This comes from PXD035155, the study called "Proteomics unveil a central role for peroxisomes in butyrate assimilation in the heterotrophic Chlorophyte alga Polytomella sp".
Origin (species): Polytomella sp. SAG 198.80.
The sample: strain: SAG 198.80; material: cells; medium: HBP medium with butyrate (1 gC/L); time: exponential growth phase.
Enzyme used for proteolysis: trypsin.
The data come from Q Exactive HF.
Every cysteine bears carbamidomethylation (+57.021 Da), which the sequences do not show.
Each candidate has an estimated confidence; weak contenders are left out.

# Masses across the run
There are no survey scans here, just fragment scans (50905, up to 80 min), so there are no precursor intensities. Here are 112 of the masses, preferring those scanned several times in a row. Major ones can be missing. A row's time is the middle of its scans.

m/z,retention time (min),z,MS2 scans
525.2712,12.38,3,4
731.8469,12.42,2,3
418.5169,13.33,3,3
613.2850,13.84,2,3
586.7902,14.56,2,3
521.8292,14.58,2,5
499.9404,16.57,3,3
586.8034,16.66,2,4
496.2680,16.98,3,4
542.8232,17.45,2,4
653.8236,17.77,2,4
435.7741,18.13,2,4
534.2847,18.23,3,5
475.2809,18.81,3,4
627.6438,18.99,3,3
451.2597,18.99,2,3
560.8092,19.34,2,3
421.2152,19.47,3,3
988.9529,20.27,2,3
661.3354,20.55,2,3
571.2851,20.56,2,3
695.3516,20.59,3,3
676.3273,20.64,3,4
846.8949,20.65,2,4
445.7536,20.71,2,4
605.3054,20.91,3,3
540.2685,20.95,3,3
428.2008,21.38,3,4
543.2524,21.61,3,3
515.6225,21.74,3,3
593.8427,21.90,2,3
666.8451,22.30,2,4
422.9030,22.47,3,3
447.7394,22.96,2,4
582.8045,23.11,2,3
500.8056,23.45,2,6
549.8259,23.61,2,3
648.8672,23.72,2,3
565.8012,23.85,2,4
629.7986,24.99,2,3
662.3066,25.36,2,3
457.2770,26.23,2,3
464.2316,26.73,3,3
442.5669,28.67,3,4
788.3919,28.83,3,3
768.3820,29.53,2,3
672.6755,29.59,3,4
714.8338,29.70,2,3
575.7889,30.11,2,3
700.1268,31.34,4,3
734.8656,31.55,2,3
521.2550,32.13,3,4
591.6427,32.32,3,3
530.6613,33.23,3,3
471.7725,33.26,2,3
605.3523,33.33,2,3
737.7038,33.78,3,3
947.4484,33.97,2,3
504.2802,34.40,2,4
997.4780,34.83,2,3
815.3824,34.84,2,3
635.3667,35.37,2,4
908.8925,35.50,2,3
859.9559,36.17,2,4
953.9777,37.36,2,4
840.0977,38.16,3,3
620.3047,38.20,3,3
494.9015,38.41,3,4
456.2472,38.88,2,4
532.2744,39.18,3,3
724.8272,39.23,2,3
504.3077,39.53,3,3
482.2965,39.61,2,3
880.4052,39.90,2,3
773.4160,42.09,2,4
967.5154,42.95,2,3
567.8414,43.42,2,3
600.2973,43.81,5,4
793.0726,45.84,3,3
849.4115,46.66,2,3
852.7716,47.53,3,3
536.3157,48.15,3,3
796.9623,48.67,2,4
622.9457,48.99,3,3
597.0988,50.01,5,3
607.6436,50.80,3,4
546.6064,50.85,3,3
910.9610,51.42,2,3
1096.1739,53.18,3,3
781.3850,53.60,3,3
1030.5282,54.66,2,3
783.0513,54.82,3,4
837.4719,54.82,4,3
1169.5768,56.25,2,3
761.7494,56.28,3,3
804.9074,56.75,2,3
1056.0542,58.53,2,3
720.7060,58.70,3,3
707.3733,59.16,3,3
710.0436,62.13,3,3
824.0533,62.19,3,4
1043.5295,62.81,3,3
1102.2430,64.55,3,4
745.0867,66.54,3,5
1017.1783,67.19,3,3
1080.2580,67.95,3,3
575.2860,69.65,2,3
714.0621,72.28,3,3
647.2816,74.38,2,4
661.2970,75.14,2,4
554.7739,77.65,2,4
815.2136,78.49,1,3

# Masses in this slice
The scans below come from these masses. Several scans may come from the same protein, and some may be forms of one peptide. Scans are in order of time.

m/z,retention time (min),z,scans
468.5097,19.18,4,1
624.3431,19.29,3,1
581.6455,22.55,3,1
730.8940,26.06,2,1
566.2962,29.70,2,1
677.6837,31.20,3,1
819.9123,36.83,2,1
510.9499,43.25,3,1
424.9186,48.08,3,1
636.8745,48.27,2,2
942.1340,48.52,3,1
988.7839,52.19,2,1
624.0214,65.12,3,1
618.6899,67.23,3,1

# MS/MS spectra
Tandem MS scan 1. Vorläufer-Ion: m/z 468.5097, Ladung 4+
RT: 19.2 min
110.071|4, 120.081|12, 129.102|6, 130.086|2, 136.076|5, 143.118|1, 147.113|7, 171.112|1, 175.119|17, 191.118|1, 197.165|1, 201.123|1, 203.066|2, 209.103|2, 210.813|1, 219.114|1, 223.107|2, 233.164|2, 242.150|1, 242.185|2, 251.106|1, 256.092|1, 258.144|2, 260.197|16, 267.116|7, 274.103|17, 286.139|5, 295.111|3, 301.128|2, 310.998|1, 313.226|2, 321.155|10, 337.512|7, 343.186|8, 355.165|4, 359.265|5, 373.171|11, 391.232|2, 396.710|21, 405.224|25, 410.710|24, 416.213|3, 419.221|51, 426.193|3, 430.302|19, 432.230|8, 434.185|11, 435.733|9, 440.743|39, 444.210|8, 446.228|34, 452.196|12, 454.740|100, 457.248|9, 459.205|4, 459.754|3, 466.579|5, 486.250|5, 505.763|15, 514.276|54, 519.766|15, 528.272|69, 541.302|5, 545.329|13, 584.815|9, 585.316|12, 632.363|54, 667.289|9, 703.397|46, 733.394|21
Candidate: KLAHSYHAFLASDAVIK (99%)
Fragment assignments: 110.07: immonium H, 120.08: immonium F, 129.10: y1-18, 130.09: y1-17, 136.08: immonium Y, 143.12: int. AV-28, 147.11: y1, 171.11: int. AV, 191.12: int. AF-28, 203.07: int. SD, 209.10: int. AH, 219.11: int. AF, 242.19: b2, 256.09: int. ASD-18, 260.20: y2, 274.10: int. ASD, 286.14: int. DAV, 301.13: int. YH, 313.23: b3, 359.27: y3, 373.17: int. SDAV, 410.71: b7-17^2, 419.22: b7^2, 430.30: y4, 446.23: b8-17^2, 454.74: b8^2, 519.77: b9-17^2, 528.27: b9^2, 545.33: y5, 584.82: b10^2, 585.32: b10^2 isotope, 632.36: y6, 703.40: y7

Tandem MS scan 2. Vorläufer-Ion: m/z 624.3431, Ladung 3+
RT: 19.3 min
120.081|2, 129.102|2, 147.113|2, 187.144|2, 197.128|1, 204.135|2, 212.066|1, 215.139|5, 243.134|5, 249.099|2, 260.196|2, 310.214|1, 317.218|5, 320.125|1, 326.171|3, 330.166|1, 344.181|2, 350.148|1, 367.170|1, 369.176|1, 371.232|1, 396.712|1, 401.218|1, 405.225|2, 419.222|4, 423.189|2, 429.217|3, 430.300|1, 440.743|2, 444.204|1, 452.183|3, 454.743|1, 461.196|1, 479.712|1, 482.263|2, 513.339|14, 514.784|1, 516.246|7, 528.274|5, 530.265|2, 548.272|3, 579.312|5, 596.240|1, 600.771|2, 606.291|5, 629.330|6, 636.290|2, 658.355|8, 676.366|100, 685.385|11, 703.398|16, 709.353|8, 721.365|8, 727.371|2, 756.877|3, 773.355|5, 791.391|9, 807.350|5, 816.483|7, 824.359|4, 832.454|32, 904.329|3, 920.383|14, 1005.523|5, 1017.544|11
Same neutral mass as scan 1, in a different charge state and at about the same time. Recurring here: scan 1's b7^2, b8^2, b9^2, y1, y2, y4 and y7.
Candidate: KLAHSYHAFLASDAVIK (99%)
Fragment assignments: 120.08: immonium F, 129.10: y1-18, 147.11: y1, 260.20: y2, 419.22: b7^2, 430.30: y4, 454.74: b8^2, 528.27: b9^2, 685.39: y7-18, 703.40: y7, 721.37: b13^2, 756.88: b14^2, 816.48: y8
Further peaks fit a co-eluting peptide: IETIDPPAYTK, 2+, precursor 624.33. Ions: 243.13: b2, 344.18: b3, 482.26: y4, 579.31: y5, 676.37: y6, 791.39: y7, 1005.52: y9

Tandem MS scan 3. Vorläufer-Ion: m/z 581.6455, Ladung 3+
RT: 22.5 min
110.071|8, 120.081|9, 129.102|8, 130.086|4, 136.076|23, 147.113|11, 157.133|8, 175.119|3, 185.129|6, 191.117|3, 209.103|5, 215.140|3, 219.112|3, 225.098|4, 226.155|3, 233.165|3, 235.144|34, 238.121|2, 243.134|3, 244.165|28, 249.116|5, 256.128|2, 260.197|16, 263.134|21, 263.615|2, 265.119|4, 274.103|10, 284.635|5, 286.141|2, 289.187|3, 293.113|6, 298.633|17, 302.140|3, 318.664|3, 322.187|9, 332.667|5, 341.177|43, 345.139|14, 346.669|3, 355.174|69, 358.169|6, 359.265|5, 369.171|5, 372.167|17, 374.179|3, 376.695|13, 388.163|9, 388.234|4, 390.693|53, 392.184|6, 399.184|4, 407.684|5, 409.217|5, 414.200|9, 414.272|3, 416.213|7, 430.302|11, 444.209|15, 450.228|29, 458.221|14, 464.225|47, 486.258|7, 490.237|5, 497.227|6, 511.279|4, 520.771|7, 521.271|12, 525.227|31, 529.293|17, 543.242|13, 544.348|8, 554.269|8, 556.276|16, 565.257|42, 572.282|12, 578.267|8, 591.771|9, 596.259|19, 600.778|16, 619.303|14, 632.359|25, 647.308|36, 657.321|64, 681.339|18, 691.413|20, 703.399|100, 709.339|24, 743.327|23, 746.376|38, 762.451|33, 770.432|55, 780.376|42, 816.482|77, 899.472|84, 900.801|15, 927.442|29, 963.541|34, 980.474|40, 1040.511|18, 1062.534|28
Compared with scan 2, this peptide measures about 128.09 Da lighter. The peaks in common include scan 2's y1, y2, y4, y7 and y8. Shifted by that mass, divided by the ion's charge: that scan's b7^2 to 355.17 (b6^2 here), b8^2 to 390.69 (b7^2 here), b9^2 to 464.23 (b8^2 here), b13^2 to 657.32 (b12^2 here).
Candidate: LAHSYHAFLASDAVIK (99%)
Fragment assignments: 110.07: immonium H, 120.08: immonium F, 129.10: y1-18, 130.09: y1-17, 136.08: immonium Y, 147.11: y1, 157.13: a2, 185.13: b2, 191.12: int. AF-28, 209.10: int. AH, 219.11: int. AF, 225.10: int. HS, 260.20: y2, 274.10: int. ASD, 286.14: int. DAV, 322.19: b3, 345.14: int. ASDA, 355.17: b6^2, 359.27: y3, 372.17: int. YHA, 388.16: int. HSY, 390.69: b7^2, 409.22: b4, 430.30: y4, 464.23: b8^2, 520.77: b9^2, 554.27: b5-18, 572.28: b5, 632.36: y6, 657.32: b12^2, 703.40: y7, 709.34: b6, 780.38: b7, 816.48: y8, 927.44: b8, 963.54: y9

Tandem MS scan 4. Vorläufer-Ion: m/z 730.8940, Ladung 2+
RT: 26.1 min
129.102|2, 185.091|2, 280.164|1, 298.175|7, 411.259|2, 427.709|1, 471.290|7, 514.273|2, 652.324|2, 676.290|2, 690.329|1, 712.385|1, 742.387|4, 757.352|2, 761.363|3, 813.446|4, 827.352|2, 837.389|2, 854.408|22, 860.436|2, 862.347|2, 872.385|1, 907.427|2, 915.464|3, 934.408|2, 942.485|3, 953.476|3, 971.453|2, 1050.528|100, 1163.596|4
Candidate: SPLLPVPNEGGAPGR (99%)
Fragment assignments: 185.09: b2, 280.16: b3-18, 298.18: b3, 411.26: b4, 427.71: y9^2, 514.27: y6, 757.35: y8, 837.39: y9-17, 854.41: y9, 953.48: y10, 1050.53: y11

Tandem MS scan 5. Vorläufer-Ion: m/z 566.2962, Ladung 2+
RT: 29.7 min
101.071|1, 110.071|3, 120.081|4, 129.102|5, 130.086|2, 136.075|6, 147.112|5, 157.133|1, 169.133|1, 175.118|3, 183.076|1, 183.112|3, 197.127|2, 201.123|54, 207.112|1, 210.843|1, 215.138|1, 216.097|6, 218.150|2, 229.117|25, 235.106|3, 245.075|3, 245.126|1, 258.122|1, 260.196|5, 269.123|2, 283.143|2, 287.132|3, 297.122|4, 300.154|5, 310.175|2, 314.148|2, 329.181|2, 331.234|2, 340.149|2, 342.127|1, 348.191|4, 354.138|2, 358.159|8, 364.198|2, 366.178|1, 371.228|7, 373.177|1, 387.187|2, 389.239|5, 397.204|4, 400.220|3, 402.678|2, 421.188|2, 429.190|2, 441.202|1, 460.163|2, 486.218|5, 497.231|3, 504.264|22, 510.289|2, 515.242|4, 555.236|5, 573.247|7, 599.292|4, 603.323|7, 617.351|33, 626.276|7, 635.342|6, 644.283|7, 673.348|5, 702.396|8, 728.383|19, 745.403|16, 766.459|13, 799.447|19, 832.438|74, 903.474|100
Candidate: DLASQIDEIK (99%)
Fragment assignments: 101.07: immonium Q, 129.10: y1-18, 130.09: y1-17, 147.11: y1, 201.12: a2, 216.10: int. SQ, 229.12: b2, 245.08: int. DE, 260.20: y2, 269.12: int. ASQ-18, 287.13: int. ASQ, 300.15: b3, 329.18: int. SQI, 340.15: int. IDE-18, 358.16: int. IDE, 364.20: y6-18^2, 371.23: y3-18, 387.19: b4, 389.24: y3, 400.22: int. LASQ, 486.22: int. QIDE, 497.23: b5-18, 504.26: y4, 515.24: b5, 617.35: y5, 728.38: y6-17, 745.40: y6, 832.44: y7, 903.47: y8

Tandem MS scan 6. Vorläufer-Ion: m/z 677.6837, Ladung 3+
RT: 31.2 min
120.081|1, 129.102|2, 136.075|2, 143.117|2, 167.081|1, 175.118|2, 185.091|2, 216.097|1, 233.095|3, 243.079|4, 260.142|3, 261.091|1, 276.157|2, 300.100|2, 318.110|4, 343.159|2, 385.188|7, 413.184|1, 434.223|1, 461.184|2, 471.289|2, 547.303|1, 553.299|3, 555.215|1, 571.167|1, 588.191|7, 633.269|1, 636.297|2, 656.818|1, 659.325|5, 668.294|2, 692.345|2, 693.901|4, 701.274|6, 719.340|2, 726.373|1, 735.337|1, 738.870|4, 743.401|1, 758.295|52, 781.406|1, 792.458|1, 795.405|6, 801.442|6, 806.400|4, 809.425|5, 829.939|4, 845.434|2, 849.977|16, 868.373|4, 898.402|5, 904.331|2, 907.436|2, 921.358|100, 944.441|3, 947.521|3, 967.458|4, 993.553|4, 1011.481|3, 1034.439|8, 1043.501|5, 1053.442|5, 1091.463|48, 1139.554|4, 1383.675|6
Candidate: NEVVIGSSDHALYVIDTAK (90%)
Fragment assignments: 129.10: y1-18, 136.08: immonium Y, 216.10: a2, 343.16: b3, 434.22: y4, 547.30: y5, 738.87: y14^2, 795.41: y15^2, 809.43: y7, 907.44: b17^2, 993.55: y9

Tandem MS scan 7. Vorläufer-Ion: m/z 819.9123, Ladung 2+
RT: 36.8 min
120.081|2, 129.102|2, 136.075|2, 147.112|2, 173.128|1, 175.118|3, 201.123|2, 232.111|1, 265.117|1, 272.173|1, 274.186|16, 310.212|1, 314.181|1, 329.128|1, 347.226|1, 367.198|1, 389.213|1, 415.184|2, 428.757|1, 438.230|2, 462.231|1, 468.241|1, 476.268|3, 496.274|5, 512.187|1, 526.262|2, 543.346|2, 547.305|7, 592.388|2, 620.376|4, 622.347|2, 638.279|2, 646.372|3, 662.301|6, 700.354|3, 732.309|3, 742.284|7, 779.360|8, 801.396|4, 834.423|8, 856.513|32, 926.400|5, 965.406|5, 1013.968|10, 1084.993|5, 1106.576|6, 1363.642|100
Candidate: none found

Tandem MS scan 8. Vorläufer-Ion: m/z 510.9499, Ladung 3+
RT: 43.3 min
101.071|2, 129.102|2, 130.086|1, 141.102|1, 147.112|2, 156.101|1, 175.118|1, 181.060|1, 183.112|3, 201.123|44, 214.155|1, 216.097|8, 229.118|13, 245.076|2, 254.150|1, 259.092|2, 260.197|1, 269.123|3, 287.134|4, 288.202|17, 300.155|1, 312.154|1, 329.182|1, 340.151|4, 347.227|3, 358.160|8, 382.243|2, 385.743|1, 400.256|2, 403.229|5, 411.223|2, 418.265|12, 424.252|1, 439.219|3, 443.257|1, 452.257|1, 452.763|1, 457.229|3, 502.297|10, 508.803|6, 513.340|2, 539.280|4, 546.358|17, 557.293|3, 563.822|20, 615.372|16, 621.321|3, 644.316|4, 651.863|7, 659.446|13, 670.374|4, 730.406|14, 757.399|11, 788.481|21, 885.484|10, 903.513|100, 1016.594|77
Relative to scan 5, the neutral mass is about 399.25 Da heavier. Recurring here: that scan's b2, b3, y1 and y2. Moved by the same mass: that scan's y3 to 788.48 (y7 here), y4 to 903.51 (y8 here), y5 to 1016.59 (y9 here).
Candidate: DLASQIDEIKASIK (99%)
Fragment assignments: 101.07: immonium Q, 129.10: y1-18, 130.09: y1-17, 147.11: y1, 201.12: a2, 216.10: int. SQ, 229.12: b2, 245.08: int. DE, 260.20: y2, 269.12: int. ASQ-18, 287.13: int. ASQ, 300.16: b3, 329.18: int. SQI, 340.15: int. IDE-18, 347.23: y3, 358.16: int. IDE, 385.74: y7-18^2, 400.26: y4-18, 418.27: y4, 443.26: y8-18^2, 452.26: y8^2, 452.76: y8^2 isotope, 508.80: y9^2, 546.36: y5, 557.29: b10^2, 563.82: y10-18^2, 651.86: y12^2, 659.45: y6, 788.48: y7, 903.51: y8, 1016.59: y9

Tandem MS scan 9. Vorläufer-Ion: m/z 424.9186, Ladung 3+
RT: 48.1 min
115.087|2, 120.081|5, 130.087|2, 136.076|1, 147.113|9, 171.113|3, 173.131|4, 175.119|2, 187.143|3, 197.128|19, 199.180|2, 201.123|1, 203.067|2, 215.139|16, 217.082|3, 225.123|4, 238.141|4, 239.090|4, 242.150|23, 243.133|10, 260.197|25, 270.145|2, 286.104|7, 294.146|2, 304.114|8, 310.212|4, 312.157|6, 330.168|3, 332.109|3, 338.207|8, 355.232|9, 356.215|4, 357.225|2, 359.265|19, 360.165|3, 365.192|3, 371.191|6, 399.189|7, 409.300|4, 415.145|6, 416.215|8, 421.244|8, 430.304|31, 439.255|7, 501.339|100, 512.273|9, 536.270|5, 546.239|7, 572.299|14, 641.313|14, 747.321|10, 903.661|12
Candidate: EILTDSIAAVLK (99%)
Fragment assignments: 130.09: y1-17, 147.11: y1, 171.11: int. AV, 201.12: int. SI, 203.07: int. DS, 215.14: a2, 217.08: int. TD, 225.12: b2-18, 242.15: int. AAV, 243.13: b2, 260.20: y2, 286.10: int. TDS-18, 304.11: int. TDS, 312.16: int. LTD-18, 330.17: int. LTD, 338.21: b3-18, 355.23: int. IAAV, 356.22: b3, 359.27: y3, 430.30: y4, 439.26: b4-18, 501.34: y5, 641.31: b6-18

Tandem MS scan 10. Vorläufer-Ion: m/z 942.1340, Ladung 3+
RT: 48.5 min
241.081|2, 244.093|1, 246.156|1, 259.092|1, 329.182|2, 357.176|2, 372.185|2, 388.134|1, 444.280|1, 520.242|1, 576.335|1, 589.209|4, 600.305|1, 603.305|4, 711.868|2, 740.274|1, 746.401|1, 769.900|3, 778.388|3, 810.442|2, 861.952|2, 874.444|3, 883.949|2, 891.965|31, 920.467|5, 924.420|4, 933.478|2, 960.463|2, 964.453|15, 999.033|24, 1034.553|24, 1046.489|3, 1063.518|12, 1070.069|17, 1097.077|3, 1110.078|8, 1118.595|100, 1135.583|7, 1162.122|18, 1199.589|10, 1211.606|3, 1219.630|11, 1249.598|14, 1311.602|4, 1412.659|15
Candidate: [+42.0106]-SEENSPAAITPFHLAFPVRDVEEAR (99%)
Fragment assignments: 241.08: b2-18, 244.09: int. EN, 246.16: y2, 259.09: b2, 388.13: b3, 589.21: b5, 600.31: y10-18^2, 603.31: y5, 740.27: b7-17, 769.90: y13^2, 874.44: y7, 891.97: y15^2, 933.48: y16-18^2, 999.03: y17^2, 1034.55: y18^2, 1070.07: y19^2, 1110.08: y20-17^2, 1118.60: y20^2, 1162.12: y21^2

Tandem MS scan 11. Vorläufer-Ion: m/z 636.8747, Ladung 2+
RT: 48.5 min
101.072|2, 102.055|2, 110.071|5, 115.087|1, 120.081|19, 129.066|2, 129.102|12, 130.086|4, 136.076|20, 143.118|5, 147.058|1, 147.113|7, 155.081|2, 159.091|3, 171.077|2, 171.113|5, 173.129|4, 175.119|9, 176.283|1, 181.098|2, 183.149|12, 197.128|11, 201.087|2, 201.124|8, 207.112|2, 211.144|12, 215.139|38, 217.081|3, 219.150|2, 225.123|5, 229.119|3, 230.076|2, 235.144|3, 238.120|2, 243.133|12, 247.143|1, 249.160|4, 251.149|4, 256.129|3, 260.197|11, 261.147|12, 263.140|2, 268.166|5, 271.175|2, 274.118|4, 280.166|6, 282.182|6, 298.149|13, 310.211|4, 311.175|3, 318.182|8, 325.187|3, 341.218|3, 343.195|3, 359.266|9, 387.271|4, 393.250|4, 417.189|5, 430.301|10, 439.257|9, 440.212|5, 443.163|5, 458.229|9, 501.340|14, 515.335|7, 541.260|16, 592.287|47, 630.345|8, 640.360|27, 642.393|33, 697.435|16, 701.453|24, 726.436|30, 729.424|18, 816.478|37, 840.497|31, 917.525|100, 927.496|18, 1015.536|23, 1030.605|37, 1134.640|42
The same neutral mass as scan 9, at another charge and at about the same time. Recurring here: that scan's b2, y1, y2, y3, y4 and y5.
Candidate: EILTDSIAAVLK (99%)
Fragment assignments: 102.06: a1, 129.10: y1-18, 130.09: y1-17, 147.11: y1, 215.14: a2, 225.12: b2-18, 243.13: b2, 260.20: y2, 343.20: int. SIAA, 359.27: y3, 430.30: y4, 439.26: b4-18, 501.34: y5, 701.45: y7, 816.48: y8, 917.53: y9, 1030.61: y10

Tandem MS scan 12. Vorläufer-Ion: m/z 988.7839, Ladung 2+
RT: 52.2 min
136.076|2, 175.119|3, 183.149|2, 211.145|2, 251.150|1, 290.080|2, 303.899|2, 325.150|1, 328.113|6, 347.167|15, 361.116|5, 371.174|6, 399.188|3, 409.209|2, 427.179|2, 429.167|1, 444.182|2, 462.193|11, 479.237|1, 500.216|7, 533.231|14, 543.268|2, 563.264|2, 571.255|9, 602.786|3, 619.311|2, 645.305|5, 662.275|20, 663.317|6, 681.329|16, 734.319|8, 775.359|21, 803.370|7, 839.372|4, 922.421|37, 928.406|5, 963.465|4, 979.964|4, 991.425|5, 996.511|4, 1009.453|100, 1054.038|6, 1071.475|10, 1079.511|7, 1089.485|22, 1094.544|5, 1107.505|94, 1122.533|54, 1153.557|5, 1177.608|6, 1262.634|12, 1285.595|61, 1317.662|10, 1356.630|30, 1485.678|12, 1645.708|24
Candidate: no reliable match

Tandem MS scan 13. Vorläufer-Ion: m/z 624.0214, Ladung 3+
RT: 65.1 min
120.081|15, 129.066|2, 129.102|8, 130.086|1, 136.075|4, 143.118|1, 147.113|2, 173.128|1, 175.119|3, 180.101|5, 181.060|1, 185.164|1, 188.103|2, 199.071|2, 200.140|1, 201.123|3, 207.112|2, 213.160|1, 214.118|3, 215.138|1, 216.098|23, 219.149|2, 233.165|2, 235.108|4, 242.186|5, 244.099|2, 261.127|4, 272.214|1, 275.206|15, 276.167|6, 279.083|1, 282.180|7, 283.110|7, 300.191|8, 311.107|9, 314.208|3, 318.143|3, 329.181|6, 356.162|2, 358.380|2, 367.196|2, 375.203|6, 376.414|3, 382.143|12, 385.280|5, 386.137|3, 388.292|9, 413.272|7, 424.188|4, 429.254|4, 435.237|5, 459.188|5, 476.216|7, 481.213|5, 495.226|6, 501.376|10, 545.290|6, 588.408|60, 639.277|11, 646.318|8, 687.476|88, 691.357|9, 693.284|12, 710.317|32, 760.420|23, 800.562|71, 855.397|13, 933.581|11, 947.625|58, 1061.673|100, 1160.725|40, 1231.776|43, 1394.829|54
Candidate: TNIM[+15.9949]YAVNFLVSLLKK (99%)
Fragment assignments: 120.08: immonium F, 129.10: y1-18, 130.09: y1-17, 136.08: immonium Y, 147.11: y1, 173.13: int. SL-28, 185.16: int. LV-28, 188.10: a2, 199.07: b2-17, 201.12: int. SL, 207.11: int. YA-28, 213.16: int. LV, 214.12: int. VN, 216.10: b2, 235.11: int. YA, 242.19: int. LK, 261.13: int. IM[+15.9949], 275.21: y2, 282.18: int. LVS-18, 283.11: int. M[+15.9949]Y-28, 300.19: int. LVS, 311.11: int. M[+15.9949]Y, 314.21: int. SLL, 329.18: b3, 375.20: int. NFL, 382.14: int. M[+15.9949]YA, 388.29: y3, 413.27: int. LVSL, 424.19: int. IM[+15.9949]Y, 459.19: b4-17, 476.22: b4, 481.21: int. M[+15.9949]YAV, 495.23: int. IM[+15.9949]YA, 501.38: y4, 588.41: y5, 639.28: b5, 646.32: b6-64, 687.48: y6, 693.28: b6-17, 710.32: b6, 800.56: y7, 947.63: y8, 1061.67: y9, 1160.73: y10, 1231.78: y11, 1394.83: y12

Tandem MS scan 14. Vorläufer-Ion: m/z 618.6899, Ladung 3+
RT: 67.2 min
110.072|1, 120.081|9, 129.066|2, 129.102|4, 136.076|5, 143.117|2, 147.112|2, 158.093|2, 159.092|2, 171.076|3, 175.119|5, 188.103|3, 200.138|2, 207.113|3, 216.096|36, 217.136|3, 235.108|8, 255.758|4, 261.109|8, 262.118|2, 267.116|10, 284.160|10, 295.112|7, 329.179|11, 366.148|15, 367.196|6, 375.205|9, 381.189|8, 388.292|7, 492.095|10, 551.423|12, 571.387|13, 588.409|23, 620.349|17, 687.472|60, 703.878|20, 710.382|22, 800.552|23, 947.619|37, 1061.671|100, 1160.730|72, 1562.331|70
Compared with scan 13, the neutral mass is about 15.99 Da lighter. Recurring here: that scan's y1, y3, y5, y6, y7, y8, y9 and y10.
Candidate: TNIMYAVNFLVSLLKK (99%)
Fragment assignments: 120.08: immonium F, 129.10: y1-18, 136.08: immonium Y, 147.11: y1, 188.10: a2, 207.11: int. YA-28, 216.10: b2, 235.11: int. YA, 262.12: int. NF, 267.12: int. MY-28, 295.11: int. MY, 329.18: b3, 366.15: int. MYA, 388.29: y3, 571.39: y5-17, 588.41: y5, 687.47: y6, 800.55: y7, 947.62: y8, 1061.67: y9, 1160.73: y10

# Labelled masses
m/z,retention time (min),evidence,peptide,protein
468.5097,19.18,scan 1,KLAHSYHAFLASDAVIK,Ribosomal protein (A0A7S0ULK5)
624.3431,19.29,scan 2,KLAHSYHAFLASDAVIK,Ribosomal protein (A0A7S0ULK5)
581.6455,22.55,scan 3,LAHSYHAFLASDAVIK,Ribosomal protein (A0A7S0ULK5)
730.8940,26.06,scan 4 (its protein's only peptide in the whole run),SPLLPVPNEGGAPGR,C2 Aida-type domain-containing protein (A0A7S0UKK5) (rests on one peptide)
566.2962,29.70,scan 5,DLASQIDEIK,Ribosomal protein (A0A7S0ULK5)
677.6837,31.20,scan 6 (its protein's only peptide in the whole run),NEVVIGSSDHALYVIDTAK,WD40 repeat-like protein (A0A7S0YKT7) (rests on one peptide)
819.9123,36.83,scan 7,unassigned,-
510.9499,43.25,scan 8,DLASQIDEIKASIK,Ribosomal protein (A0A7S0ULK5)
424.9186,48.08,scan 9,EILTDSIAAVLK,Ribosomal protein (A0A7S0ULK5)
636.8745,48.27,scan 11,EILTDSIAAVLK,Ribosomal protein (A0A7S0ULK5)
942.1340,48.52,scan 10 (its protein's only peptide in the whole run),[+42.0106]-SEENSPAAITPFHLAFPVRDVEEAR,VOC domain-containing protein (A0A7S0UNN6) (rests on one peptide)
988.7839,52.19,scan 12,unassigned,-
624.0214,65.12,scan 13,TNIM[+15.9949]YAVNFLVSLLKK,Ribosomal protein (A0A7S0ULK5)
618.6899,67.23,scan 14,TNIMYAVNFLVSLLKK,Ribosomal protein (A0A7S0ULK5)

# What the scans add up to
- Scans 1, 2, 3, 5, 8, 9, 11, 13 and 14: 6 peptides of Ribosomal protein (PPAR00522_LOCUS2490, A0A7S0ULK5, Polytomella parva). These scans cover residues 7-18, 101-117, 140-153 and 178-193 of its 214 residues.